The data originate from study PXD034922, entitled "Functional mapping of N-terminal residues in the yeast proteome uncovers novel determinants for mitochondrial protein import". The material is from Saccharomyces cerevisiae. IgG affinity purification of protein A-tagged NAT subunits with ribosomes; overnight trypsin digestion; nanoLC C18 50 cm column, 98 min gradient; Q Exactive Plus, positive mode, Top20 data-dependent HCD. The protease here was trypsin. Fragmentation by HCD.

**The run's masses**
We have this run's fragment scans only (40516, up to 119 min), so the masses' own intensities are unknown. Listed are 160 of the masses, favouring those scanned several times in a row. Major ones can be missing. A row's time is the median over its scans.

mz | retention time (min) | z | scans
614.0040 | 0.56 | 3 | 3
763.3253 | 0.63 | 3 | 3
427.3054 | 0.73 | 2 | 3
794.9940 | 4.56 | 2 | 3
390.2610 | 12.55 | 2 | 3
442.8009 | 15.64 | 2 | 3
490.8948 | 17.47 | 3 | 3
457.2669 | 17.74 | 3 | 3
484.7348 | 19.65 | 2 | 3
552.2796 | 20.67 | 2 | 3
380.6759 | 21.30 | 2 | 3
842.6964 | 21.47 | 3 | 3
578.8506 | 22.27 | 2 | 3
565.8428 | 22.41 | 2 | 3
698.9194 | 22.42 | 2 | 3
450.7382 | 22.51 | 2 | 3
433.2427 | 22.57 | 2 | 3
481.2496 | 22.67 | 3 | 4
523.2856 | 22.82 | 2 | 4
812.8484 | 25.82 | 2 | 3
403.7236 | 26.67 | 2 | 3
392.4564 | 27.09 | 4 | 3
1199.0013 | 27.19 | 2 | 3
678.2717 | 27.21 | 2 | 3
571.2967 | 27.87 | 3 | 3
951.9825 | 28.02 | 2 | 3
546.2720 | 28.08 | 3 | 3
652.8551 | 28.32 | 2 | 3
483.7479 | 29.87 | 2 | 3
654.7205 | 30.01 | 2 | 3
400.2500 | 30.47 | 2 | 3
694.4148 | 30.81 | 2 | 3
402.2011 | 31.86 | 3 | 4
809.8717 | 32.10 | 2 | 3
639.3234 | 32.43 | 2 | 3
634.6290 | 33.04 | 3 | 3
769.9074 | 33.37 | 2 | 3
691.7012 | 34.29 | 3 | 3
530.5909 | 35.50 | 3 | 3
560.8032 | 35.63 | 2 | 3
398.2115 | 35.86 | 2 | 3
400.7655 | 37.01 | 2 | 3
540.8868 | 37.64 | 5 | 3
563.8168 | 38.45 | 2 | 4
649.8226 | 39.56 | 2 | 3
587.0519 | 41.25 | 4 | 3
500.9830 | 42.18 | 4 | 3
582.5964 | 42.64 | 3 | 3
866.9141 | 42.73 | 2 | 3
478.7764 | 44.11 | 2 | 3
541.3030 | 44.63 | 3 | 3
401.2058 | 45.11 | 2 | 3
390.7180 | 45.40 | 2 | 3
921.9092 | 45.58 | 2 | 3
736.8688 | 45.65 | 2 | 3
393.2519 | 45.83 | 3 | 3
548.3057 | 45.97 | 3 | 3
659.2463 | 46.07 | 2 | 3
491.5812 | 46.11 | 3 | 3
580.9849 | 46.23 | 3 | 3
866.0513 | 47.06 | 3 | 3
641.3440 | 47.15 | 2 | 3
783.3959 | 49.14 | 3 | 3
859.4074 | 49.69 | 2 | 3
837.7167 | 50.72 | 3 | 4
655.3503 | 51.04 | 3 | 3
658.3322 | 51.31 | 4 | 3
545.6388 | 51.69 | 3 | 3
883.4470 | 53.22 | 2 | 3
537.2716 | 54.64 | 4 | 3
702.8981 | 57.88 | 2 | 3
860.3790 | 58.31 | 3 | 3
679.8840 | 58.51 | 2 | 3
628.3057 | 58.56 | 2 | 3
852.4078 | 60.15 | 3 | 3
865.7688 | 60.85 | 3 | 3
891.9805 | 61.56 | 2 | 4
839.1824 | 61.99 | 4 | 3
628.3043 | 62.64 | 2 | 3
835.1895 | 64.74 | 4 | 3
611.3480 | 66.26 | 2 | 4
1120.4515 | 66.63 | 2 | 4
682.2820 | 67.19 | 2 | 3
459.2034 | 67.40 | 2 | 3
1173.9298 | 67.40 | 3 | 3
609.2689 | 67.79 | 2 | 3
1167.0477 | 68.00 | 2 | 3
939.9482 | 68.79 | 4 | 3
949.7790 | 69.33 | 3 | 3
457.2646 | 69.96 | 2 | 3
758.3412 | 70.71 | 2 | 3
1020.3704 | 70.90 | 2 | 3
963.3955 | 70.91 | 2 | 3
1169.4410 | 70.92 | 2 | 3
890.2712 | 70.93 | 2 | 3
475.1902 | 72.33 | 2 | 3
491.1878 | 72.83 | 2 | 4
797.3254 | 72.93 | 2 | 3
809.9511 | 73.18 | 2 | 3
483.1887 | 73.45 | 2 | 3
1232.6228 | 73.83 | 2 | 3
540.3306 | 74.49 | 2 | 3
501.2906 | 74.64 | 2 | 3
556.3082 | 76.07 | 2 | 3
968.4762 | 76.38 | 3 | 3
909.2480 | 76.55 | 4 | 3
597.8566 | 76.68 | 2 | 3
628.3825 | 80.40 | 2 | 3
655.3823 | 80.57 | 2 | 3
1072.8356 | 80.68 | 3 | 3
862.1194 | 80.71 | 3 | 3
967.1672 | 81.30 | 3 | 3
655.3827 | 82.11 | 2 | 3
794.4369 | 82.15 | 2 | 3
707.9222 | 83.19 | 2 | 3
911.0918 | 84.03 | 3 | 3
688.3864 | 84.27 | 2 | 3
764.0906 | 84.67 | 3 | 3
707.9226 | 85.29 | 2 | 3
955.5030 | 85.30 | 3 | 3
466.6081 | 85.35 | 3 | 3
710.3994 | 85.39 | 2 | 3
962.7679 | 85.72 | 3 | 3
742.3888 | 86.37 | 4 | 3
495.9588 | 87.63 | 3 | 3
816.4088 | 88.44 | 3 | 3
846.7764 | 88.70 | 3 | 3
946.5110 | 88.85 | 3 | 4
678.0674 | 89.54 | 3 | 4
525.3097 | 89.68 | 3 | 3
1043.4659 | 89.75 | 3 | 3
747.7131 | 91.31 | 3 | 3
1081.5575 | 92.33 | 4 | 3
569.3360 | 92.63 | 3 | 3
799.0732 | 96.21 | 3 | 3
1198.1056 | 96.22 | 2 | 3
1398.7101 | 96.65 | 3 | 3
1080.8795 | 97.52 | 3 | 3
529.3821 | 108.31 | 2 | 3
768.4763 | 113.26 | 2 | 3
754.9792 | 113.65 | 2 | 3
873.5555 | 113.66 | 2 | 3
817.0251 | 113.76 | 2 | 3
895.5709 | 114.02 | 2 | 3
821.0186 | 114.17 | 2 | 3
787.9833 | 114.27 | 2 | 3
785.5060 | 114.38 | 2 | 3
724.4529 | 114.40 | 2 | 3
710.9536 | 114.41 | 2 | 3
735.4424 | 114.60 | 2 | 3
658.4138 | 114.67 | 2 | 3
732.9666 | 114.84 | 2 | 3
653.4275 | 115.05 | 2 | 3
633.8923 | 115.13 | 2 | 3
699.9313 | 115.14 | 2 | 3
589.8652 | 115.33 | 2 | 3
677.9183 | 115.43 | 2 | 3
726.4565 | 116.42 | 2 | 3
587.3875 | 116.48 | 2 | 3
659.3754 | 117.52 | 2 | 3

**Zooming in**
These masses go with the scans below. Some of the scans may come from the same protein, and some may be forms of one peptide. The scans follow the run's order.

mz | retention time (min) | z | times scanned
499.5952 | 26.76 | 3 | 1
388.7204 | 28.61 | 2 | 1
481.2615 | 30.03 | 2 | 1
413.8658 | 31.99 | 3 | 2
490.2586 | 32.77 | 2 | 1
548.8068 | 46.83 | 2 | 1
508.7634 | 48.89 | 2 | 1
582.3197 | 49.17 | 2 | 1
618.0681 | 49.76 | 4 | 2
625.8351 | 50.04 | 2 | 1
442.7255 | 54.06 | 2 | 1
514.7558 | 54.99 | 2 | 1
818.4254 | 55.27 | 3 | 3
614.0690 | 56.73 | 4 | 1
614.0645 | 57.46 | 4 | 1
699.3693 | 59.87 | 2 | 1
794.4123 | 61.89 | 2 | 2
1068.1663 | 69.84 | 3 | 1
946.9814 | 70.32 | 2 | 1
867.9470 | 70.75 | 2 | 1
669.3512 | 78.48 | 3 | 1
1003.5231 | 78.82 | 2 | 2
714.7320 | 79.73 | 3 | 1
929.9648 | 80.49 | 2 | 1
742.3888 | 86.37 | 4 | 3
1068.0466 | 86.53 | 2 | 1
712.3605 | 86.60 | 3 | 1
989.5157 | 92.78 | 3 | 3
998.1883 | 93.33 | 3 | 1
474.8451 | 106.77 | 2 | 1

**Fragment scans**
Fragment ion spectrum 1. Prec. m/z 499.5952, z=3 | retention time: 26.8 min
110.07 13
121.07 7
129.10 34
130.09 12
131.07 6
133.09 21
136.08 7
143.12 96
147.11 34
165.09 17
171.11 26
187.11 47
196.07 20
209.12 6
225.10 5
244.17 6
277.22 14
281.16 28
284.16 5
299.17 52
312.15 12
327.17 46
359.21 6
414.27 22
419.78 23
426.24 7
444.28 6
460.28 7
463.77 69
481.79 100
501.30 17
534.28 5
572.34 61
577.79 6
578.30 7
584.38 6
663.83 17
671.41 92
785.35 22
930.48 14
Peptide: GITASHNDAGIEAIK
Est. probability: 0.90
Other contenders: none in contention
Protein: rRNA processing protein RCL1 (RCL1, Q08096)
Peaks accounted for:
110.07 13 imm. H
121.07 7 ?
129.10 34 y1-H2O
130.09 12 y1-NH3
131.07 6 ?
133.09 21 ?
136.08 7 ?
143.12 96 a2
147.11 34 y1
165.09 17 ?
171.11 26 b2
187.11 47 ?
196.07 20 ?
209.12 6 ?
225.10 5 ?
244.17 6 a3
277.22 14 ?
281.16 28 ?
284.16 5 ?
299.17 52 ?
312.15 12 ?
327.17 46 ?
359.21 6 ?
414.27 22 ?
419.78 23 ?
426.24 7 ?
444.28 6 ?
460.28 7 y4
463.77 69 ?
481.79 100 ?
501.30 17 ?
534.28 5 y10++
572.34 61 ?
577.79 6 y11++
578.30 7 y11++ iso1
584.38 6 ?
663.83 17 y13++
671.41 92 ?
785.35 22 ?
930.48 14 y9

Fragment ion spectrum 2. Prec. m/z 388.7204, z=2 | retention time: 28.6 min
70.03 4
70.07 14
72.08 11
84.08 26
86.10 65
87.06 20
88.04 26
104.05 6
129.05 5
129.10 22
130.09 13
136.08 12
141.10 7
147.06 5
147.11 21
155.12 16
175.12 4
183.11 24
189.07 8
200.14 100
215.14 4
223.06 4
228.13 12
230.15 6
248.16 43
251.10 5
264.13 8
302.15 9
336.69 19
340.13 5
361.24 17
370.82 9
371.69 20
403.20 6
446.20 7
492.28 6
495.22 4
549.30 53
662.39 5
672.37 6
Peptide: NLGMLTK
Est. probability: 0.99
Other contenders: none in contention
Protein: N-alpha-acetyltransferase NAT5 (NAT5, Q08689)
Peaks accounted for:
70.03 4 ?
70.07 14 ?
72.08 11 ?
84.08 26 imm. K-NH3
86.10 65 imm. L/I
87.06 20 a1
88.04 26 ?
104.05 6 imm. M
129.05 5 ?
129.10 22 y1-H2O
130.09 13 y1-NH3
136.08 12 ?
141.10 7 ?
147.06 5 ?
147.11 21 y1
155.12 16 ?
175.12 4 ?
183.11 24 ?
189.07 8 GM internal
200.14 100 a2
215.14 4 LT internal
223.06 4 ?
228.13 12 b2
230.15 6 y2-H2O
248.16 43 y2
251.10 5 ?
264.13 8 ?
302.15 9 LGM internal
336.69 19 ?
340.13 5 ?
361.24 17 y3
370.82 9 ?
371.69 20 ?
403.20 6 GMLT internal
446.20 7 ?
492.28 6 y4
495.22 4 ?
549.30 53 y5
662.39 5 y6
672.37 6 ?

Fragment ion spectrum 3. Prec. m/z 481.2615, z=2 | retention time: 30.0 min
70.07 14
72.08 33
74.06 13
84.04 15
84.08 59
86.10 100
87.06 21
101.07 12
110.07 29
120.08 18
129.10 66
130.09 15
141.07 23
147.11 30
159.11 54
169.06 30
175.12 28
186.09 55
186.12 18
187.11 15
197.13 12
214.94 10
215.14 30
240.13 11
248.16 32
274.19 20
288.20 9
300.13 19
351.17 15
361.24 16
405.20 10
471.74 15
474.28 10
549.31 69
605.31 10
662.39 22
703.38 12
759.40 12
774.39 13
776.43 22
Against scan 2, the neutral mass is about 185.08 Da heavier. Recurring here: scan 2's y1, y2, y3, y5 and y6.
Peptide: ANNLGMLTK
Est. probability: 0.99
Other contenders: none in contention
Protein: N-alpha-acetyltransferase NAT5 (NAT5, Q08689)
Peaks accounted for:
70.07 14 ?
72.08 33 ?
74.06 13 imm. T
84.04 15 ?
84.08 59 imm. K-NH3
86.10 100 imm. L/I
87.06 21 imm. N
101.07 12 ?
110.07 29 ?
120.08 18 ?
129.10 66 y1-H2O
130.09 15 y1-NH3
141.07 23 ?
147.11 30 y1
159.11 54 ?
169.06 30 b2-NH3
175.12 28 ?
186.09 55 b2
186.12 18 ?
187.11 15 ?
197.13 12 LT-H2O internal
214.94 10 ?
215.14 30 LT internal
240.13 11 ?
248.16 32 y2
274.19 20 ?
288.20 9 ?
300.13 19 b3
351.17 15 ?
361.24 16 y3
405.20 10 ?
471.74 15 ?
474.28 10 ?
549.31 69 y5
605.31 10 ?
662.39 22 y6
703.38 12 ?
759.40 12 y7-NH3
774.39 13 ?
776.43 22 y7

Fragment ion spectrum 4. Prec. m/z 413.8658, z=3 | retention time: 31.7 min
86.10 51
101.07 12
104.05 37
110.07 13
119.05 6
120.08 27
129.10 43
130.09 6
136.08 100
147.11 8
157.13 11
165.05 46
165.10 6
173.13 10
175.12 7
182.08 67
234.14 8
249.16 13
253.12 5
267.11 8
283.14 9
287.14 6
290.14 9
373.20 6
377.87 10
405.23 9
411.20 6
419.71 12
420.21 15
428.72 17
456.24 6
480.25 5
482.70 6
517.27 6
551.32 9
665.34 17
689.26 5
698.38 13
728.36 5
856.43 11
Peptide: KDVHFTQMAY
Est. probability: 0.99
Other contenders: none in contention
Protein: N-alpha-acetyltransferase NAT5 (NAT5, Q08689)
Peaks accounted for:
86.10 51 ?
101.07 12 imm. Q
104.05 37 imm. M
110.07 13 imm. H
119.05 6 ?
120.08 27 imm. F
129.10 43 ?
130.09 6 ?
136.08 100 imm. Y
147.11 8 ?
157.13 11 ?
165.05 46 ?
165.10 6 ?
173.13 10 ?
175.12 7 ?
182.08 67 y1
234.14 8 ?
249.16 13 ?
253.12 5 y2
267.11 8 ?
283.14 9 ?
287.14 6 ?
290.14 9 ?
373.20 6 ?
377.87 10 ?
405.23 9 ?
411.20 6 ?
419.71 12 b7-H2O++
420.21 15 b7-NH3++
428.72 17 b7++
456.24 6 ?
480.25 5 b4
482.70 6 ?
517.27 6 ?
551.32 9 ?
665.34 17 ?
689.26 5 ?
698.38 13 ?
728.36 5 b6
856.43 11 b7

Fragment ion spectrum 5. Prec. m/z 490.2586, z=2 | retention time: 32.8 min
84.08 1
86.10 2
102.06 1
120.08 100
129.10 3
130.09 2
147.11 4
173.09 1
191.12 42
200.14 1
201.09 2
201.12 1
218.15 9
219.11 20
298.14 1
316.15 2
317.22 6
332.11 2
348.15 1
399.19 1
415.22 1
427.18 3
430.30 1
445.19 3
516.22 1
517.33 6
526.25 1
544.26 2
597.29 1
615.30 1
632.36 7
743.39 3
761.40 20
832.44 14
Peptide: FAEDSLVAK
Est. probability: 0.99
Other contenders: none in contention
Protein: N-alpha-acetyltransferase NAT5 (NAT5, Q08689)
Peaks accounted for:
84.08 1 imm. K-NH3
86.10 2 imm. L/I
102.06 1 imm. E
120.08 100 imm. F
129.10 3 y1-H2O
130.09 2 y1-NH3
147.11 4 y1
173.09 1 AE-CO internal
191.12 42 a2
200.14 1 y2-H2O
201.09 2 AE internal
201.12 1 y2-NH3
218.15 9 y2
219.11 20 b2
298.14 1 DSL-H2O internal
316.15 2 DSL internal
317.22 6 y3
332.11 2 EDS internal
348.15 1 b3
399.19 1 ?
415.22 1 DSLV internal
427.18 3 ?
430.30 1 y4
445.19 3 EDSL internal
516.22 1 ?
517.33 6 y5
526.25 1 ?
544.26 2 ?
597.29 1 ?
615.30 1 ?
632.36 7 y6
743.39 3 y7-H2O
761.40 20 y7
832.44 14 y8

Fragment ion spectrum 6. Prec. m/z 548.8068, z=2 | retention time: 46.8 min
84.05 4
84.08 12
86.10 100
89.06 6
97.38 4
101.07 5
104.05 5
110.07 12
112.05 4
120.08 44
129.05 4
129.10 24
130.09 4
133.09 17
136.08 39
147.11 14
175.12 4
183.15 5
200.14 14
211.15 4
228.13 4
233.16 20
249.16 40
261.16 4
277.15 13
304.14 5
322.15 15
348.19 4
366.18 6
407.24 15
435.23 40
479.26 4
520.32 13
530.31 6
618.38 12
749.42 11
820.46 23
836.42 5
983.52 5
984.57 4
Peptide: LYAMGVLTTK
Est. probability: 0.99
Other contenders: none in contention
Protein: U3 small nucleolar ribonucleoprotein protein IMP3 (IMP3, P32899)
Peaks accounted for:
84.05 4 ?
84.08 12 imm. K-NH3
86.10 100 imm. L/I
89.06 6 ?
97.38 4 ?
101.07 5 ?
104.05 5 imm. M
110.07 12 ?
112.05 4 ?
120.08 44 ?
129.05 4 ?
129.10 24 y1-H2O
130.09 4 y1-NH3
133.09 17 ?
136.08 39 imm. Y
147.11 14 y1
175.12 4 ?
183.15 5 ?
200.14 14 ?
211.15 4 ?
228.13 4 ?
233.16 20 ?
249.16 40 a2
261.16 4 ?
277.15 13 b2
304.14 5 ?
322.15 15 ?
348.19 4 b3
366.18 6 ?
407.24 15 ?
435.23 40 ?
479.26 4 ?
520.32 13 ?
530.31 6 ?
618.38 12 y6
749.42 11 y7
820.46 23 y8
836.42 5 ?
983.52 5 y9
984.57 4 ?

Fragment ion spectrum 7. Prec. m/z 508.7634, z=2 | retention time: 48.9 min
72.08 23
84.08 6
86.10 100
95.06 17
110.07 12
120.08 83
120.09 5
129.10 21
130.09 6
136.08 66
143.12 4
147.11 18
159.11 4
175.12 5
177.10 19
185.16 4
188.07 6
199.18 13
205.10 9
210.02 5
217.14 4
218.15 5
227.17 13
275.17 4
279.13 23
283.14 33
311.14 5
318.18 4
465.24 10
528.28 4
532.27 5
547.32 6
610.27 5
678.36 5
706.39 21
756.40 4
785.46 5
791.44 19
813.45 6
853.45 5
Peptide: YFLQFGNK
Est. probability: 0.99
Other contenders: none in contention
Protein: CCR4-NOT transcriptional complex subunit CAF120 (CAF120, P53836)
Peaks accounted for:
72.08 23 ?
84.08 6 imm. K-NH3
86.10 100 imm. L/I
95.06 17 ?
110.07 12 ?
120.08 83 imm. F
120.09 5 ?
129.10 21 y1-H2O
130.09 6 y1-NH3
136.08 66 imm. Y
143.12 4 ?
147.11 18 y1
159.11 4 ?
175.12 5 ?
177.10 19 FG-CO internal
185.16 4 ?
188.07 6 ?
199.18 13 ?
205.10 9 FG internal
210.02 5 ?
217.14 4 ?
218.15 5 ?
227.17 13 ?
275.17 4 ?
279.13 23 ?
283.14 33 a2
311.14 5 b2
318.18 4 y3
465.24 10 y4
528.28 4 ?
532.27 5 ?
547.32 6 ?
610.27 5 ?
678.36 5 ?
706.39 21 y6
756.40 4 ?
785.46 5 ?
791.44 19 ?
813.45 6 ?
853.45 5 y7

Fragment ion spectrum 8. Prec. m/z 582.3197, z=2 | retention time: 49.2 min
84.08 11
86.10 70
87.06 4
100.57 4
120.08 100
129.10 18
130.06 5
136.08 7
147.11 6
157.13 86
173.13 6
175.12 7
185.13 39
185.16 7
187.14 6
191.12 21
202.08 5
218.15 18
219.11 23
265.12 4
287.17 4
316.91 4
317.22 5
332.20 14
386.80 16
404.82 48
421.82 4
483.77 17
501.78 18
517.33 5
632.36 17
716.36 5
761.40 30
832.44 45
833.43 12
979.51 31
Relative to scan 5, this peptide measures about 184.12 Da heavier. The peaks in common include that scan's y1, y2, y3, y5, y6, y7 and y8.
Peptide: ALFAEDSLVAK
Est. probability: 0.99
Other contenders: none in contention
Protein: N-alpha-acetyltransferase NAT5 (NAT5, Q08689)
Peaks accounted for:
84.08 11 imm. K-NH3
86.10 70 imm. L/I
87.06 4 ?
100.57 4 ?
120.08 100 imm. F
129.10 18 y1-H2O
130.06 5 ?
136.08 7 ?
147.11 6 y1
157.13 86 a2
173.13 6 ?
175.12 7 ?
185.13 39 b2
185.16 7 ?
187.14 6 ?
191.12 21 FA-CO internal
202.08 5 ?
218.15 18 y2
219.11 23 FA internal
265.12 4 ?
287.17 4 ?
316.91 4 ?
317.22 5 y3
332.20 14 b3
386.80 16 ?
404.82 48 ?
421.82 4 ?
483.77 17 ?
501.78 18 ?
517.33 5 y5
632.36 17 y6
716.36 5 ?
761.40 30 y7
832.44 45 y8
833.43 12 ?
979.51 31 y9

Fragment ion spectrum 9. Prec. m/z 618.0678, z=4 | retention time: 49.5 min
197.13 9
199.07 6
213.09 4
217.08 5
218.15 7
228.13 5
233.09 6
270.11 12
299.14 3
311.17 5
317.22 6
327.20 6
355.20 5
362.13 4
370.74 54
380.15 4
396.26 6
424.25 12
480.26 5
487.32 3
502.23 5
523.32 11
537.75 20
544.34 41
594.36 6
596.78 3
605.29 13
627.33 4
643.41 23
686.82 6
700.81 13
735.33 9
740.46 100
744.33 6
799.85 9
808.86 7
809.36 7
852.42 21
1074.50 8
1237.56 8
Peptide: KDVHFTQM[Oxidation]AYYSEIPVGGLVAK
Est. probability: 0.99
Other contenders: none in contention
Protein: N-alpha-acetyltransferase NAT5 (NAT5, Q08689)
Peaks accounted for:
197.13 9 PV internal
199.07 6 SE-H2O internal
213.09 4 ?
217.08 5 SE internal
218.15 7 y2
228.13 5 GGL internal
233.09 6 ?
270.11 12 ?
299.14 3 ?
311.17 5 PVGG internal
317.22 6 y3
327.20 6 VGGL internal
355.20 5 ?
362.13 4 YSE-H2O internal
370.74 54 y8++
380.15 4 YSE internal
396.26 6 ?
424.25 12 PVGGL internal
480.26 5 b4
487.32 3 y5
502.23 5 b8++
523.32 11 PVGGLV internal
537.75 20 b9++
544.34 41 y6
594.36 6 ?
596.78 3 ?
605.29 13 ?
627.33 4 b5
643.41 23 y7
686.82 6 ?
700.81 13 b11++
735.33 9 b12-H2O++
740.46 100 y8
744.33 6 b12++
799.85 9 b13-H2O++
808.86 7 b13++
809.36 7 b13++ iso1
852.42 21 ?
1074.50 8 b9
1237.56 8 b10

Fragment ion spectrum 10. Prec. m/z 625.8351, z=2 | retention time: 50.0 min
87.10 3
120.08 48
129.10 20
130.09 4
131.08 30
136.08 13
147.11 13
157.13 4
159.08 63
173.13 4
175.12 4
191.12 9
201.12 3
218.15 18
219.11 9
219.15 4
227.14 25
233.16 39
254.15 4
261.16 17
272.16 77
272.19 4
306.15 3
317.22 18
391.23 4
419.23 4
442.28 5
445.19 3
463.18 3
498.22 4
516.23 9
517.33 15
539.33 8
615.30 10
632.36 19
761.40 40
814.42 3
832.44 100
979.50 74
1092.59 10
Against scan 8, this peptide measures about 87.03 Da heavier. Shared peaks include that scan's y1, y2, y3, y5, y6, y7, y8 and y9. Moved by the same mass: scan 8's b2 to 272.16 (b3 here), b3 to 419.23 (b4 here).
Peptide: SALFAEDSLVAK
Est. probability: 0.99
Other contenders: none in contention
Protein: N-alpha-acetyltransferase NAT5 (NAT5, Q08689)
Peaks accounted for:
87.10 3 ?
120.08 48 imm. F
129.10 20 y1-H2O
130.09 4 y1-NH3
131.08 30 a2
136.08 13 ?
147.11 13 y1
157.13 4 ?
159.08 63 b2
173.13 4 ?
175.12 4 ?
191.12 9 FA-CO internal
201.12 3 y2-NH3
218.15 18 y2
219.11 9 FA internal
219.15 4 ?
227.14 25 ?
233.16 39 LF-CO internal
254.15 4 b3-H2O
261.16 17 LF internal
272.16 77 b3
272.19 4 ?
306.15 3 ?
317.22 18 y3
391.23 4 a4
419.23 4 b4
442.28 5 ?
445.19 3 EDSL internal
463.18 3 FAED internal
498.22 4 ?
516.23 9 ?
517.33 15 y5
539.33 8 ?
615.30 10 ?
632.36 19 y6
761.40 40 y7
814.42 3 y8-H2O
832.44 100 y8
979.50 74 y9
1092.59 10 y10

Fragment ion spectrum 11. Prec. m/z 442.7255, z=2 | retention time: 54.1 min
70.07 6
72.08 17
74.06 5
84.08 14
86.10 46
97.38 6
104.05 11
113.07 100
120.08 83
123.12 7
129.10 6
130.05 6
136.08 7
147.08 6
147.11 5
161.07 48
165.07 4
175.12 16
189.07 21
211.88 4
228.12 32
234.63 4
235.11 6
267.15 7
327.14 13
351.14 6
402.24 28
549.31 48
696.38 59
Peptide: GMFFNLR
Est. probability: 0.99
Other contenders: none in contention
Protein: Mannan polymerase I complex VAN1 subunit (VAN1, P23642)
Peaks accounted for:
70.07 6 ?
72.08 17 ?
74.06 5 ?
84.08 14 ?
86.10 46 imm. L/I
97.38 6 ?
104.05 11 imm. M
113.07 100 ?
120.08 83 imm. F
123.12 7 ?
129.10 6 ?
130.05 6 ?
136.08 7 ?
147.08 6 ?
147.11 5 ?
161.07 48 a2
165.07 4 ?
175.12 16 y1
189.07 21 b2
211.88 4 ?
228.12 32 ?
234.63 4 ?
235.11 6 ?
267.15 7 ?
327.14 13 ?
351.14 6 ?
402.24 28 y3
549.31 48 y4
696.38 59 y5

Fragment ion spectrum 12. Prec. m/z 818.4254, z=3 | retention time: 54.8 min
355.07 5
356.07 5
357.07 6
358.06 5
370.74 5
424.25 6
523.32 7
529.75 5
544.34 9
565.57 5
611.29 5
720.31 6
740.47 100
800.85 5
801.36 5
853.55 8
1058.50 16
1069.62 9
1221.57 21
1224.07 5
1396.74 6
Against scan 9, this peptide measures about 15.99 Da lighter. The peaks in common include scan 9's y6, y8 and y8++. Shifted by that mass, divided by the ion's charge: that scan's b9 to 1058.50, b9++ to 529.75, b10 to 1221.57, b13++ to 800.85.
Peptide: KDVHFTQMAYYSEIPVGGLVAK
Est. probability: 0.90
Other contenders: none in contention
Protein: N-alpha-acetyltransferase NAT5 (NAT5, Q08689)
Peaks accounted for:
355.07 5 ?
356.07 5 ?
357.07 6 ?
358.06 5 ?
370.74 5 y8++
424.25 6 PVGGL internal
523.32 7 PVGGLV internal
529.75 5 b9++
544.34 9 y6
565.57 5 ?
611.29 5 b10++
720.31 6 ?
740.47 100 y8
800.85 5 b13++
801.36 5 ?
853.55 8 y9
1058.50 16 b9
1069.62 9 y11
1221.57 21 b10
1224.07 5 ?
1396.74 6 ?

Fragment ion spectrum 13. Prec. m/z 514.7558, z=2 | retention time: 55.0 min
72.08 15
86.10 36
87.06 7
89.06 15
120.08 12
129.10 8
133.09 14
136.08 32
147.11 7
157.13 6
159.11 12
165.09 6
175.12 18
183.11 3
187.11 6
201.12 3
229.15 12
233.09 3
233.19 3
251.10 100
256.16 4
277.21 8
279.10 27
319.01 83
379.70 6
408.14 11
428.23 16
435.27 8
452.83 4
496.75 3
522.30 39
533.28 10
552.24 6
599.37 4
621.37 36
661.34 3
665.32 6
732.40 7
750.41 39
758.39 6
Peptide: DYEVSFLR
Est. probability: 0.99
Other contenders: none in contention
Protein: rRNA processing protein RCL1 (RCL1, Q08096)
Peaks accounted for:
72.08 15 imm. V
86.10 36 imm. L/I
87.06 7 ?
89.06 15 ?
120.08 12 imm. F
129.10 8 ?
133.09 14 ?
136.08 32 imm. Y
147.11 7 ?
157.13 6 ?
159.11 12 VS-CO internal
165.09 6 ?
175.12 18 y1
183.11 3 ?
187.11 6 VS internal
201.12 3 ?
229.15 12 ?
233.09 3 ?
233.19 3 ?
251.10 100 a2
256.16 4 ?
277.21 8 ?
279.10 27 b2
319.01 83 ?
379.70 6 ?
408.14 11 b3
428.23 16 ?
435.27 8 y3
452.83 4 ?
496.75 3 ?
522.30 39 y4
533.28 10 ?
552.24 6 ?
599.37 4 ?
621.37 36 y5
661.34 3 ?
665.32 6 ?
732.40 7 y6-H2O
750.41 39 y6
758.39 6 ?

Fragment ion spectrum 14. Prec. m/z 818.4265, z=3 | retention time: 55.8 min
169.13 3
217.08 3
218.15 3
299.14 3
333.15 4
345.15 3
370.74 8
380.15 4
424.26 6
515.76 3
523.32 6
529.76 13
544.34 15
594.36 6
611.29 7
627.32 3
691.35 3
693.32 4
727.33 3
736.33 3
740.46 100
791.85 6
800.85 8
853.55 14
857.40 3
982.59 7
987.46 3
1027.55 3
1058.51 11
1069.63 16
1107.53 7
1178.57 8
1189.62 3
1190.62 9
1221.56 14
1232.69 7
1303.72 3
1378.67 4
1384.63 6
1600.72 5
The same precursor as scan 12. The peaks in common include that scan's b10, b10++, b13++, y6, y8, y8++, y9 and y11.
Peptide: KDVHFTQMAYYSEIPVGGLVAK
Est. probability: 0.90
Other contenders: none in contention
Protein: N-alpha-acetyltransferase NAT5 (NAT5, Q08689)
Peaks accounted for:
169.13 3 ?
217.08 3 SE internal
218.15 3 y2
299.14 3 ?
333.15 4 ?
345.15 3 ?
370.74 8 y8++
380.15 4 YSE internal
424.26 6 PVGGL internal
515.76 3 ?
523.32 6 PVGGLV internal
529.76 13 b9++
544.34 15 y6
594.36 6 ?
611.29 7 b10++
627.32 3 b5
691.35 3 ?
693.32 4 ?
727.33 3 b12-H2O++
736.33 3 b12++
740.46 100 y8
791.85 6 b13-H2O++
800.85 8 b13++
853.55 14 y9
857.40 3 b14++
982.59 7 y10
987.46 3 b8
1027.55 3 ?
1058.51 11 b9
1069.63 16 y11
1107.53 7 ?
1178.57 8 ?
1189.62 3 ?
1190.62 9 ?
1221.56 14 b10
1232.69 7 y12
1303.72 3 ?
1378.67 4 ?
1384.63 6 b11
1600.72 5 b13

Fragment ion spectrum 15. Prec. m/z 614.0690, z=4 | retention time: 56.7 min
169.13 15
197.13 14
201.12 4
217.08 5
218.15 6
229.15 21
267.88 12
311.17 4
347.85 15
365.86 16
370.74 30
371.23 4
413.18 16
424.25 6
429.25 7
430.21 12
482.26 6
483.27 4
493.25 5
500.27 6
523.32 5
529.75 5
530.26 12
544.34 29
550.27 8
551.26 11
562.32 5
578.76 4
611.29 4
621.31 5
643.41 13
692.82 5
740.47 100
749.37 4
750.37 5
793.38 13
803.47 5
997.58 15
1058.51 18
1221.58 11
Same neutral mass as scan 12, in a different charge state, but 2 min later. The peaks in common include scan 12's b9, b9++, b10, b10++, y6, y8 and y8++.
Peptide: KDVHFTQMAYYSEIPVGGLVAK
Est. probability: 0.90
Other contenders: none in contention
Protein: N-alpha-acetyltransferase NAT5 (NAT5, Q08689)
Peaks accounted for:
169.13 15 PV-CO internal
197.13 14 PV internal
201.12 4 y2-NH3
217.08 5 SE internal
218.15 6 y2
229.15 21 ?
267.88 12 ?
311.17 4 PVGG internal
347.85 15 ?
365.86 16 ?
370.74 30 y8++
371.23 4 ?
413.18 16 ?
424.25 6 PVGGL internal
429.25 7 ?
430.21 12 ?
482.26 6 ?
483.27 4 ?
493.25 5 ?
500.27 6 ?
523.32 5 PVGGLV internal
529.75 5 b9++
530.26 12 ?
544.34 29 y6
550.27 8 ?
551.26 11 ?
562.32 5 ?
578.76 4 ?
611.29 4 b10++
621.31 5 ?
643.41 13 y7
692.82 5 b11++
740.47 100 y8
749.37 4 ?
750.37 5 ?
793.38 13 ?
803.47 5 ?
997.58 15 ?
1058.51 18 b9
1221.58 11 b10

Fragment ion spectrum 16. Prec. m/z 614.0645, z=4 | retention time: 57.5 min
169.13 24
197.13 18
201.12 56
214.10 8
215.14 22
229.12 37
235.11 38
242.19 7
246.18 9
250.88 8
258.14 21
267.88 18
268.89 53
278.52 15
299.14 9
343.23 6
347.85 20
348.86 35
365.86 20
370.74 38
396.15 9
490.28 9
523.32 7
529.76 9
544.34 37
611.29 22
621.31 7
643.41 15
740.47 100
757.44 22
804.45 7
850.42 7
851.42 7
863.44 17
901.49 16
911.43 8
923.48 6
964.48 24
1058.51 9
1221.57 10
The same precursor as scan 15. Recurring here: scan 15's b9, b9++, b10, b10++, y6, y7, y8 and y8++.
Peptide: KDVHFTQMAYYSEIPVGGLVAK
Est. probability: 0.90
Other contenders: none in contention
Protein: N-alpha-acetyltransferase NAT5 (NAT5, Q08689)
Peaks accounted for:
169.13 24 ?
197.13 18 ?
201.12 56 y2-NH3
214.10 8 ?
215.14 22 ?
229.12 37 ?
235.11 38 ?
242.19 7 ?
246.18 9 ?
250.88 8 ?
258.14 21 ?
267.88 18 ?
268.89 53 ?
278.52 15 ?
299.14 9 ?
343.23 6 ?
347.85 20 ?
348.86 35 ?
365.86 20 ?
370.74 38 y8++
396.15 9 ?
490.28 9 ?
523.32 7 PVGGLV internal
529.76 9 b9++
544.34 37 y6
611.29 22 b10++
621.31 7 ?
643.41 15 y7
740.47 100 y8
757.44 22 ?
804.45 7 ?
850.42 7 ?
851.42 7 ?
863.44 17 y16++
901.49 16 ?
911.43 8 ?
923.48 6 ?
964.48 24 ?
1058.51 9 b9
1221.57 10 b10

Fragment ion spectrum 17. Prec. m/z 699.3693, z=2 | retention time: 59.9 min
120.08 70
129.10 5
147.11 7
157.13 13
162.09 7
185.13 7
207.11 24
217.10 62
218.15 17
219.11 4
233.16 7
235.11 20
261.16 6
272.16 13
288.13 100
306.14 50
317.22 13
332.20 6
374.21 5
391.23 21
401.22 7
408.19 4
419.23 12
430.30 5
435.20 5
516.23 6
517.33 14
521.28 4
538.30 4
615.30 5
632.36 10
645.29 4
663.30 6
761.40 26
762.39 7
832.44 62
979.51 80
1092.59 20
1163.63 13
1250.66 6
Compared with scan 10, this peptide measures about 147.07 Da heavier. Shared peaks include scan 10's y2, y3, y5, y6, y7, y8, y9 and y10. Shifted by that mass: scan 10's b2 to 306.14 (b3 here), b3 to 419.23 (b4 here).
Peptide: FSALFAEDSLVAK
Est. probability: 0.99
Other contenders: none in contention
Protein: N-alpha-acetyltransferase NAT5 (NAT5, Q08689)
Peaks accounted for:
120.08 70 imm. F
129.10 5 y1-H2O
147.11 7 y1
157.13 13 AL-CO internal
162.09 7 ?
185.13 7 AL internal
207.11 24 a2
217.10 62 b2-H2O
218.15 17 y2
219.11 4 FA internal
233.16 7 LF-CO internal
235.11 20 b2
261.16 6 LF internal
272.16 13 SAL internal
288.13 100 b3-H2O
306.14 50 b3
317.22 13 y3
332.20 6 ALF internal
374.21 5 ?
391.23 21 a4
401.22 7 b4-H2O
408.19 4 ?
419.23 12 b4
430.30 5 y4
435.20 5 ?
516.23 6 ?
517.33 14 y5
521.28 4 ?
538.30 4 ?
615.30 5 ?
632.36 10 y6
645.29 4 ?
663.30 6 ?
761.40 26 y7
762.39 7 ?
832.44 62 y8
979.51 80 y9
1092.59 20 y10
1163.63 13 y11
1250.66 6 y12

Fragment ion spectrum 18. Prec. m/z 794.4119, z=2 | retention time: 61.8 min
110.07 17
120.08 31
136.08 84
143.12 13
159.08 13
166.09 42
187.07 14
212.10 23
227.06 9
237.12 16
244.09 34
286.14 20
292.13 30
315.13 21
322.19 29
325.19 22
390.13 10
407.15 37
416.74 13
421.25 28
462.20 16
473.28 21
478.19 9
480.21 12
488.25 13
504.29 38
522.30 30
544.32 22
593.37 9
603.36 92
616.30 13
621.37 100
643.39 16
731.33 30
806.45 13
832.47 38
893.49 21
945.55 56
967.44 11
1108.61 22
Peptide: LAHVTVPNLYQDAF
Est. probability: 0.99
Other contenders: none in contention
Protein: N-alpha-acetyltransferase NAT5 (NAT5, Q08689)
Peaks accounted for:
110.07 17 imm. H
120.08 31 imm. F
136.08 84 imm. Y
143.12 13 ?
159.08 13 DA-CO internal
166.09 42 y1
187.07 14 DA internal
212.10 23 PN internal
227.06 9 ?
237.12 16 y2
244.09 34 QD internal
286.14 20 ?
292.13 30 YQ internal
315.13 21 QDA internal
322.19 29 b3
325.19 22 PNL internal
390.13 10 ?
407.15 37 YQD internal
416.74 13 b8++
421.25 28 b4
462.20 16 y4-H2O
473.28 21 b9++
478.19 9 YQDA internal
480.21 12 y4
488.25 13 PNLY internal
504.29 38 b5-H2O
522.30 30 b5
544.32 22 ?
593.37 9 a6
603.36 92 b6-H2O
616.30 13 PNLYQ internal
621.37 100 b6
643.39 16 ?
731.33 30 PNLYQD internal
806.45 13 ?
832.47 38 b8
893.49 21 ?
945.55 56 b9
967.44 11 y8
1108.61 22 b10

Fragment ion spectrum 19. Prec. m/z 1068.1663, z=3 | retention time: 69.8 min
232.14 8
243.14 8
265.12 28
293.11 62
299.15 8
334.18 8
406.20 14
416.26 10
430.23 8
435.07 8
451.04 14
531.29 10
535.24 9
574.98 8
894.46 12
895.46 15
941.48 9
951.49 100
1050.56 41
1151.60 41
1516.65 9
Peptide: YEIEYTSDEKPYSMDSLTVGSYLDLAGR
Est. probability: 0.90
Other contenders: none in contention
Protein: Endopolyphosphatase (PPN1, Q04119)
Peaks accounted for:
232.14 8 y2
243.14 8 EI internal
265.12 28 a2
293.11 62 b2
299.15 8 ?
334.18 8 ?
406.20 14 b3
416.26 10 y4
430.23 8 ?
435.07 8 ?
451.04 14 ?
531.29 10 y5
535.24 9 b4
574.98 8 ?
894.46 12 y8
895.46 15 ?
941.48 9 ?
951.49 100 y9
1050.56 41 y10
1151.60 41 y11
1516.65 9 ?

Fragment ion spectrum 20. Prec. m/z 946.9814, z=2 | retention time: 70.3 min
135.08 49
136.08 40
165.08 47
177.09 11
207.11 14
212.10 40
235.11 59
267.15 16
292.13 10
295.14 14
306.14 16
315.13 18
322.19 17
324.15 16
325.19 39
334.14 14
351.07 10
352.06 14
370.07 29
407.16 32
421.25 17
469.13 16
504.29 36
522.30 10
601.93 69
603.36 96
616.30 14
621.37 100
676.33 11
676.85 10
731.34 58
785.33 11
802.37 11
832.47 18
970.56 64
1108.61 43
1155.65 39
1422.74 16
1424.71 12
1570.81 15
Against scan 18, this peptide measures about 305.14 Da heavier. Shared peaks include that scan's b3, b4, b5, b6, b8 and b10. Moved by the same mass: scan 18's y4 to 785.33 (y7 here).
Peptide: LAHVTVPNLYQDAFFSA
Est. probability: 0.99
Other contenders: none in contention
Protein: N-alpha-acetyltransferase NAT5 (NAT5, Q08689)
Peaks accounted for:
135.08 49 ?
136.08 40 imm. Y
165.08 47 ?
177.09 11 y2
207.11 14 ?
212.10 40 ?
235.11 59 ?
267.15 16 ?
292.13 10 ?
295.14 14 ?
306.14 16 y3-H2O
315.13 18 QDA internal
322.19 17 b3
324.15 16 y3
325.19 39 PNL internal
334.14 14 ?
351.07 10 ?
352.06 14 ?
370.07 29 ?
407.16 32 YQD internal
421.25 17 b4
469.13 16 ?
504.29 36 b5-H2O
522.30 10 b5
601.93 69 ?
603.36 96 b6-H2O
616.30 14 ?
621.37 100 b6
676.33 11 ?
676.85 10 ?
731.34 58 PNLYQD internal
785.33 11 y7
802.37 11 ?
832.47 18 b8
970.56 64 ?
1108.61 43 b10
1155.65 39 ?
1422.74 16 b13
1424.71 12 ?
1570.81 15 ?

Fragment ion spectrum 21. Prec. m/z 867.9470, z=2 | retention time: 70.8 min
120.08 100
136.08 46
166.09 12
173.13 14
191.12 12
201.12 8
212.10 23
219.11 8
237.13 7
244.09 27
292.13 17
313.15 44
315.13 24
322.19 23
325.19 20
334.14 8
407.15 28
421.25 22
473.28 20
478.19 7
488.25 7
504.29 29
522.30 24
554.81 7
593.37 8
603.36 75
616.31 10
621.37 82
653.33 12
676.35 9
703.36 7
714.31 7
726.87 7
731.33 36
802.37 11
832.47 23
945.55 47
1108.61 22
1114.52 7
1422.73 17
Against scan 18, this peptide measures about 147.07 Da heavier. Shared peaks include scan 18's b4, b5, b6, b8, b9, b9++, b10 and y1. Moved by the same mass: scan 18's y8 to 1114.52 (y9 here).
Peptide: LAHVTVPNLYQDAFF
Est. probability: 0.99
Other contenders: none in contention
Protein: N-alpha-acetyltransferase NAT5 (NAT5, Q08689)
Peaks accounted for:
120.08 100 imm. F
136.08 46 imm. Y
166.09 12 y1
173.13 14 VT-CO internal
191.12 12 AF-CO internal
201.12 8 VT internal
212.10 23 PN internal
219.11 8 AF internal
237.13 7 HV internal
244.09 27 QD internal
292.13 17 YQ internal
313.15 44 y2
315.13 24 QDA internal
322.19 23 b3
325.19 20 PNL internal
334.14 8 DAF internal
407.15 28 YQD internal
421.25 22 b4
473.28 20 b9++
478.19 7 YQDA internal
488.25 7 PNLY internal
504.29 29 b5-H2O
522.30 24 b5
554.81 7 b10++
593.37 8 a6
603.36 75 b6-H2O
616.31 10 PNLYQ internal
621.37 82 b6
653.33 12 ?
676.35 9 b12++
703.36 7 b13-NH3++
714.31 7 ?
726.87 7 ?
731.33 36 PNLYQD internal
802.37 11 ?
832.47 23 b8
945.55 47 b9
1108.61 22 b10
1114.52 7 y9
1422.73 17 b13

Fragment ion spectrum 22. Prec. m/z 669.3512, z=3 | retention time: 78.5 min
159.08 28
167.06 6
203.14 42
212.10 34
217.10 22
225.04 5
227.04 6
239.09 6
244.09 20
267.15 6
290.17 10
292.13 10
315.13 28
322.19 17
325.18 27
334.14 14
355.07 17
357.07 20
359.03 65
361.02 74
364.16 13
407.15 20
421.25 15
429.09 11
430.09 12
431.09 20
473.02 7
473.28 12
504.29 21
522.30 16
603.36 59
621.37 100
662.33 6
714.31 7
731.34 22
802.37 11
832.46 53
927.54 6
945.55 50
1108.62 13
Against scan 20, this peptide measures about 113.08 Da heavier. Shared peaks include that scan's b3, b4, b5, b6, b8 and b10. Moved by the same mass: that scan's y2 to 290.17 (y3 here).
Peptide: LAHVTVPNLYQDAFFSAL
Est. probability: 0.99
Other contenders: none in contention
Protein: N-alpha-acetyltransferase NAT5 (NAT5, Q08689)
Peaks accounted for:
159.08 28 SA internal
167.06 6 ?
203.14 42 y2
212.10 34 PN internal
217.10 22 ?
225.04 5 ?
227.04 6 ?
239.09 6 ?
244.09 20 QD internal
267.15 6 ?
290.17 10 y3
292.13 10 YQ internal
315.13 28 QDA internal
322.19 17 b3
325.18 27 PNL internal
334.14 14 DAF internal
355.07 17 ?
357.07 20 ?
359.03 65 ?
361.02 74 ?
364.16 13 ?
407.15 20 YQD internal
421.25 15 b4
429.09 11 ?
430.09 12 ?
431.09 20 ?
473.02 7 ?
473.28 12 b9++
504.29 21 b5-H2O
522.30 16 b5
603.36 59 b6-H2O
621.37 100 b6
662.33 6 ?
714.31 7 ?
731.34 22 PNLYQD internal
802.37 11 ?
832.46 53 b8
927.54 6 b9-H2O
945.55 50 b9
1108.62 13 b10

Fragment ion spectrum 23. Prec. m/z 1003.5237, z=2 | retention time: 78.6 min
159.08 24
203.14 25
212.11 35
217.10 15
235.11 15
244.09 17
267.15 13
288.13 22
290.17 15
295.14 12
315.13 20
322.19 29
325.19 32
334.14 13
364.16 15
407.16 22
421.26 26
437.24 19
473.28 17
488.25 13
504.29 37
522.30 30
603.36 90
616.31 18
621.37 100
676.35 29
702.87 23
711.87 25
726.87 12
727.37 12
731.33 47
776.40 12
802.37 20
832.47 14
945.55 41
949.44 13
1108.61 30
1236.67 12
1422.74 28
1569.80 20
The same neutral mass as scan 22, in a different charge state and at about the same time. The peaks in common include that scan's b4, b5, b6, b8, b9, b9++, b10 and y3.
Peptide: LAHVTVPNLYQDAFFSAL
Est. probability: 0.99
Other contenders: none in contention
Protein: N-alpha-acetyltransferase NAT5 (NAT5, Q08689)
Peaks accounted for:
159.08 24 ?
203.14 25 ?
212.11 35 ?
217.10 15 ?
235.11 15 FS internal
244.09 17 QD internal
267.15 13 FF-CO internal
288.13 22 ?
290.17 15 y3
295.14 12 FF internal
315.13 20 QDA internal
322.19 29 b3
325.19 32 PNL internal
334.14 13 DAF internal
364.16 15 ?
407.16 22 YQD internal
421.26 26 b4
437.24 19 y4
473.28 17 b9++
488.25 13 PNLY internal
504.29 37 b5-H2O
522.30 30 b5
603.36 90 b6-H2O
616.31 18 PNLYQ internal
621.37 100 b6
676.35 29 b12++
702.87 23 b13-H2O++
711.87 25 b13++
726.87 12 ?
727.37 12 ?
731.33 47 PNLYQD internal
776.40 12 b14-H2O++
802.37 20 ?
832.47 14 b8
945.55 41 b9
949.44 13 ?
1108.61 30 b10
1236.67 12 b11
1422.74 28 b13
1569.80 20 b14

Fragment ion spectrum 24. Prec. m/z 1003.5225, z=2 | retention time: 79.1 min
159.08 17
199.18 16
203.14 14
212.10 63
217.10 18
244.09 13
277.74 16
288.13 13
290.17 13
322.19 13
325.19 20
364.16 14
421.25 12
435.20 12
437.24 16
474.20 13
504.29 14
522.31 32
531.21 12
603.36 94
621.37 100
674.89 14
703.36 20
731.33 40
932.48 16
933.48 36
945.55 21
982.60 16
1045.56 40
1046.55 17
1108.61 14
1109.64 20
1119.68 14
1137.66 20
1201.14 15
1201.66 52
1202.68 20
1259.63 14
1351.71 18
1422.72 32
The same neutral mass as scan 22, in a different charge state. Recurring here: that scan's b3, b4, b5, b6, b9, b10, y2 and y3.
Peptide: LAHVTVPNLYQDAFFSAL
Est. probability: 0.99
Other contenders: none in contention
Protein: N-alpha-acetyltransferase NAT5 (NAT5, Q08689)
Peaks accounted for:
159.08 17 SA internal
199.18 16 ?
203.14 14 y2
212.10 63 PN internal
217.10 18 ?
244.09 13 QD internal
277.74 16 ?
288.13 13 ?
290.17 13 y3
322.19 13 b3
325.19 20 PNL internal
364.16 14 ?
421.25 12 b4
435.20 12 ?
437.24 16 y4
474.20 13 ?
504.29 14 b5-H2O
522.31 32 b5
531.21 12 ?
603.36 94 b6-H2O
621.37 100 b6
674.89 14 ?
703.36 20 b13-NH3++
731.33 40 PNLYQD internal
932.48 16 ?
933.48 36 ?
945.55 21 b9
982.60 16 ?
1045.56 40 ?
1046.55 17 ?
1108.61 14 b10
1109.64 20 ?
1119.68 14 ?
1137.66 20 ?
1201.14 15 ?
1201.66 52 ?
1202.68 20 ?
1259.63 14 ?
1351.71 18 b12
1422.72 32 b13

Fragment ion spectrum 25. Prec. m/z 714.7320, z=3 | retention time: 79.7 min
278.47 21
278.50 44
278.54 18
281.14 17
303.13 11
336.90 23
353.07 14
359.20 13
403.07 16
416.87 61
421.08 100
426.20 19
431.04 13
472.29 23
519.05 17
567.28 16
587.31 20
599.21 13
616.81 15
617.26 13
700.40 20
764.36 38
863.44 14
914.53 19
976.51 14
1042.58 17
Peptide: TSNVSILSGQLQTLLDLPSR
Est. probability: 0.90
Other contenders: none in contention
Protein: Vacuolar membrane-associated protein IML1 (IML1, P47170)
Peaks accounted for:
278.47 21 ?
278.50 44 ?
278.54 18 ?
281.14 17 ?
303.13 11 b3
336.90 23 ?
353.07 14 ?
359.20 13 y3
403.07 16 ?
416.87 61 ?
421.08 100 ?
426.20 19 ?
431.04 13 ?
472.29 23 y4
519.05 17 ?
567.28 16 ?
587.31 20 y5
599.21 13 ?
616.81 15 ?
617.26 13 ?
700.40 20 y6
764.36 38 ?
863.44 14 ?
914.53 19 y8
976.51 14 ?
1042.58 17 y9

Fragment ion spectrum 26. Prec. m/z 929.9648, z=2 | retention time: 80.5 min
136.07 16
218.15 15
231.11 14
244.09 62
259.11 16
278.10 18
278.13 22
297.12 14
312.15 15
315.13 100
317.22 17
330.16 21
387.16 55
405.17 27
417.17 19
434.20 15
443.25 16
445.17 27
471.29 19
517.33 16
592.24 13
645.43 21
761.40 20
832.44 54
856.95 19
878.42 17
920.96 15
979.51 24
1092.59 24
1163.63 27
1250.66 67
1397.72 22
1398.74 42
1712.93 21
Relative to scan 17, the neutral mass is about 461.19 Da heavier. Recurring here: that scan's y3, y5, y7, y8, y9, y10, y11 and y12.
Peptide: QDAFFSALFAEDSLVAK
Est. probability: 0.99
Other contenders: none in contention
Protein: N-alpha-acetyltransferase NAT5 (NAT5, Q08689)
Peaks accounted for:
136.07 16 ?
218.15 15 y2
231.11 14 ?
244.09 62 b2
259.11 16 ?
278.10 18 ?
278.13 22 ?
297.12 14 b3-H2O
312.15 15 ?
315.13 100 b3
317.22 17 y3
330.16 21 ?
387.16 55 ?
405.17 27 ?
417.17 19 ?
434.20 15 ?
443.25 16 ?
445.17 27 b4-NH3
471.29 19 ?
517.33 16 y5
592.24 13 b5-NH3
645.43 21 ?
761.40 20 y7
832.44 54 y8
856.95 19 ?
878.42 17 ?
920.96 15 prec-H2O++
979.51 24 y9
1092.59 24 y10
1163.63 27 y11
1250.66 67 y12
1397.72 22 y13
1398.74 42 ?
1712.93 21 ?

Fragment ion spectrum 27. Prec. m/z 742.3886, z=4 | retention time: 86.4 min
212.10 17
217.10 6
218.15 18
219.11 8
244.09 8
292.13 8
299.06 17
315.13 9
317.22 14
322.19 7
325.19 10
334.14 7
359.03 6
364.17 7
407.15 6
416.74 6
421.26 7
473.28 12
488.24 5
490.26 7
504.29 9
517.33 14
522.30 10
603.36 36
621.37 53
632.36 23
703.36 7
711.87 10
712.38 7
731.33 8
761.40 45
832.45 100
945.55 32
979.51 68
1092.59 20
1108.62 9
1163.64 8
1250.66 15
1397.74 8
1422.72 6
Relative to scan 23, this peptide measures about 960.49 Da heavier. Recurring here: that scan's b4, b5, b6, b9, b9++, b10, b13 and b13++. Moved by the same mass: scan 23's y3 to 1250.66 (y12 here), y4 to 1397.74 (y13 here).
Peptide: LAHVTVPNLYQDAFFSALFAEDSLVAK
Est. probability: 0.99
Other contenders: none in contention
Protein: N-alpha-acetyltransferase NAT5 (NAT5, Q08689)
Peaks accounted for:
212.10 17 PN internal
217.10 6 ?
218.15 18 y2
219.11 8 AF internal
244.09 8 QD internal
292.13 8 YQ internal
299.06 17 ?
315.13 9 QDA internal
317.22 14 y3
322.19 7 b3
325.19 10 PNL internal
334.14 7 DAF internal
359.03 6 ?
364.17 7 ?
407.15 6 YQD internal
416.74 6 b8++
421.26 7 b4
473.28 12 b9++
488.24 5 ?
490.26 7 y9++
504.29 9 b5-H2O
517.33 14 y5
522.30 10 b5
603.36 36 b6-H2O
621.37 53 b6
632.36 23 y6
703.36 7 b13-NH3++
711.87 10 b13++
712.38 7 ?
731.33 8 PNLYQD internal
761.40 45 y7
832.45 100 y8
945.55 32 b9
979.51 68 y9
1092.59 20 y10
1108.62 9 b10
1163.64 8 y11
1250.66 15 y12
1397.74 8 y13
1422.72 6 b13

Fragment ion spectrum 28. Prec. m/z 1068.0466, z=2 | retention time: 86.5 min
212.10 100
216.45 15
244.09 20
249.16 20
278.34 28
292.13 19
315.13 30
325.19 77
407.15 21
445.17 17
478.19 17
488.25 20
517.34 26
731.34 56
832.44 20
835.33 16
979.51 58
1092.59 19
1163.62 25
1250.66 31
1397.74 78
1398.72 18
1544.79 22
Relative to scan 26, the neutral mass is about 276.16 Da heavier. The peaks in common include that scan's y5, y8, y9, y10, y11, y12 and y13.
Peptide: LYQDAFFSALFAEDSLVAK
Est. probability: 0.90
Other contenders: none in contention
Protein: N-alpha-acetyltransferase NAT5 (NAT5, Q08689)
Peaks accounted for:
212.10 100 ?
216.45 15 ?
244.09 20 ?
249.16 20 a2
278.34 28 ?
292.13 19 ?
315.13 30 QDA internal
325.19 77 ?
407.15 21 YQD internal
445.17 17 ?
478.19 17 YQDA internal
488.25 20 ?
517.34 26 y5
731.34 56 ?
832.44 20 y8
835.33 16 ?
979.51 58 y9
1092.59 19 y10
1163.62 25 y11
1250.66 31 y12
1397.74 78 y13
1398.72 18 ?
1544.79 22 y14

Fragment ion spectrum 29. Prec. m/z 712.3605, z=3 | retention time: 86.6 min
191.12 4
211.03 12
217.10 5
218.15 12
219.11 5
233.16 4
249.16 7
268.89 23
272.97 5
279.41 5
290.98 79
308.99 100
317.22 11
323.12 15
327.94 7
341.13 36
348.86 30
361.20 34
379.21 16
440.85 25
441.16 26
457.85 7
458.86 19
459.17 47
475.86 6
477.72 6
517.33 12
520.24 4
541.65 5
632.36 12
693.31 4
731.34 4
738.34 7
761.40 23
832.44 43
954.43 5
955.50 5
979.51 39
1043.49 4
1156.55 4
Same neutral mass as scan 28, at another charge and at about the same time. The peaks in common include that scan's y5, y8 and y9.
Peptide: LYQDAFFSALFAEDSLVAK
Est. probability: 0.99
Other contenders: none in contention
Protein: N-alpha-acetyltransferase NAT5 (NAT5, Q08689)
Peaks accounted for:
191.12 4 ?
211.03 12 ?
217.10 5 ?
218.15 12 y2
219.11 5 ?
233.16 4 ?
249.16 7 a2
268.89 23 ?
272.97 5 ?
279.41 5 ?
290.98 79 ?
308.99 100 ?
317.22 11 y3
323.12 15 ?
327.94 7 ?
341.13 36 ?
348.86 30 ?
361.20 34 ?
379.21 16 ?
440.85 25 ?
441.16 26 ?
457.85 7 ?
458.86 19 ?
459.17 47 ?
475.86 6 ?
477.72 6 ?
517.33 12 y5
520.24 4 b4
541.65 5 ?
632.36 12 y6
693.31 4 ?
731.34 4 ?
738.34 7 b6
761.40 23 y7
832.44 43 y8
954.43 5 b8-H2O
955.50 5 ?
979.51 39 y9
1043.49 4 b9
1156.55 4 ?

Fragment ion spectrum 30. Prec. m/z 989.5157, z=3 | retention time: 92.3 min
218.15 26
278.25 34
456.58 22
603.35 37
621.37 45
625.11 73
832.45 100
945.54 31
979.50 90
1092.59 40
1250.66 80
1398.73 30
Same neutral mass as scan 27, in a different charge state, but 6 min later. The peaks in common include scan 27's b6, b9, y2, y8, y9, y10 and y12.
Peptide: LAHVTVPNLYQDAFFSALFAEDSLVAK
Est. probability: 0.90
Other contenders: none in contention
Protein: N-alpha-acetyltransferase NAT5 (NAT5, Q08689)
Peaks accounted for:
218.15 26 y2
278.25 34 ?
456.58 22 ?
603.35 37 b6-H2O
621.37 45 b6
625.11 73 ?
832.45 100 y8
945.54 31 b9
979.50 90 y9
1092.59 40 y10
1250.66 80 y12
1398.73 30 ?

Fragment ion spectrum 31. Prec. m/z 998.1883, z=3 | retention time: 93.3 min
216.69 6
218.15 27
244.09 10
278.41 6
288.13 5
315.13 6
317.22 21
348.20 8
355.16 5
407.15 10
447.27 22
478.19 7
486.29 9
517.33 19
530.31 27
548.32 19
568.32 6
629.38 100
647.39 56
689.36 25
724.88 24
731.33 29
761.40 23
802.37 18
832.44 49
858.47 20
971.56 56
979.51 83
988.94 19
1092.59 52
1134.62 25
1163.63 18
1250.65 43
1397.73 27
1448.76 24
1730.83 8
Against scan 27, this peptide measures about 26.02 Da heavier. Shared peaks include that scan's y5, y7, y8, y9, y10, y11, y12 and y13. Moved by the same mass: scan 27's b3 to 348.20, b4 to 447.27, b5 to 548.32, b6 to 647.39, b9 to 971.56.
Peptide: [Delta:H(2)C(2)]-LAHVTVPNLYQDAFFSALFAEDSLVAK
Est. probability: 0.85
Other contenders: none in contention
Protein: N-alpha-acetyltransferase NAT5 (NAT5, Q08689)
Peaks accounted for:
216.69 6 ?
218.15 27 y2
244.09 10 QD internal
278.41 6 ?
288.13 5 ?
315.13 6 QDA internal
317.22 21 y3
348.20 8 b3
355.16 5 ?
407.15 10 YQD internal
447.27 22 b4
478.19 7 ?
486.29 9 b9++
517.33 19 y5
530.31 27 b5-H2O
548.32 19 b5
568.32 6 ?
629.38 100 b6-H2O
647.39 56 b6
689.36 25 b12++
724.88 24 b13++
731.33 29 PNLYQD internal
761.40 23 y7
802.37 18 ?
832.44 49 y8
858.47 20 b8
971.56 56 b9
979.51 83 y9
988.94 19 ?
1092.59 52 y10
1134.62 25 b10
1163.63 18 y11
1250.65 43 y12
1397.73 27 y13
1448.76 24 b13
1730.83 8 ?

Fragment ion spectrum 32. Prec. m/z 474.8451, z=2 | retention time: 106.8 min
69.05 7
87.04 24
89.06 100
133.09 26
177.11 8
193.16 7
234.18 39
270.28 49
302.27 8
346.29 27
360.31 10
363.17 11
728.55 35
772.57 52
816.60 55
Peptide: unknown

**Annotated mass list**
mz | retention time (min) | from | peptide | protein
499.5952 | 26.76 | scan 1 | GITASHNDAGIEAIK | RCL1
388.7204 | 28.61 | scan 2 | NLGMLTK | NAT5
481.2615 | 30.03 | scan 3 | ANNLGMLTK | NAT5
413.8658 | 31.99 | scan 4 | KDVHFTQMAY | NAT5
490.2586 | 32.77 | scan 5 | FAEDSLVAK | NAT5
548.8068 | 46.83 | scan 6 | LYAMGVLTTK | IMP3
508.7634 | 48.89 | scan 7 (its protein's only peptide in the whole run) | YFLQFGNK | CAF120 (rests on one peptide)
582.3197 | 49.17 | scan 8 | ALFAEDSLVAK | NAT5
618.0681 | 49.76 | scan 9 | KDVHFTQM[Oxidation]AYYSEIPVGGLVAK | NAT5
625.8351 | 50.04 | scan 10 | SALFAEDSLVAK | NAT5
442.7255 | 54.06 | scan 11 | GMFFNLR | VAN1
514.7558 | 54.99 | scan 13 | DYEVSFLR | RCL1
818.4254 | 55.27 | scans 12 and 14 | KDVHFTQMAYYSEIPVGGLVAK | NAT5
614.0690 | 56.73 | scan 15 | KDVHFTQMAYYSEIPVGGLVAK | NAT5
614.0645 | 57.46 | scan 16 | KDVHFTQMAYYSEIPVGGLVAK | NAT5
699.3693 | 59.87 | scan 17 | FSALFAEDSLVAK | NAT5
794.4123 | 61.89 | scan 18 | LAHVTVPNLYQDAF | NAT5
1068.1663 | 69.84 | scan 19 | YEIEYTSDEKPYSMDSLTVGSYLDLAGR | PPN1
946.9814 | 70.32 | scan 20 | LAHVTVPNLYQDAFFSA | NAT5
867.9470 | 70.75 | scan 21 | LAHVTVPNLYQDAFF | NAT5
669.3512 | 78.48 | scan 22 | LAHVTVPNLYQDAFFSAL | NAT5
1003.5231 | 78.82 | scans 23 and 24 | LAHVTVPNLYQDAFFSAL | NAT5
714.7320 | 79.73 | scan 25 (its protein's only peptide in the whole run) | TSNVSILSGQLQTLLDLPSR | IML1 (rests on one peptide)
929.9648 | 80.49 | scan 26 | QDAFFSALFAEDSLVAK | NAT5
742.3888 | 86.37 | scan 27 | LAHVTVPNLYQDAFFSALFAEDSLVAK | NAT5
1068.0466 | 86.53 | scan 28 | LYQDAFFSALFAEDSLVAK | NAT5
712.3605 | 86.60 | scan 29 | LYQDAFFSALFAEDSLVAK | NAT5
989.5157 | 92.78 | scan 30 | LAHVTVPNLYQDAFFSALFAEDSLVAK | NAT5
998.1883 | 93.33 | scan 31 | [Delta:H(2)C(2)]-LAHVTVPNLYQDAFFSALFAEDSLVAK | NAT5
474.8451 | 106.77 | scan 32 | unlabelled | -

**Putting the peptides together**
- Scans 1 and 13: 2 peptides of rRNA processing protein RCL1 (RCL1, Q08096). These scans cover residues 47-54 and 120-134 of its 367 residues.
- Scans 2, 3, 4, 5, 8, 9, 10, 12, 14, 15, 16, 17, 18, 20, 21, 22, 23, 24, 26, 27, 28, 29, 30 and 31: 15 peptides of N-alpha-acetyltransferase NAT5 (NAT5, Q08689). These scans cover residues 13-48 and 56-77 of its 176 residues.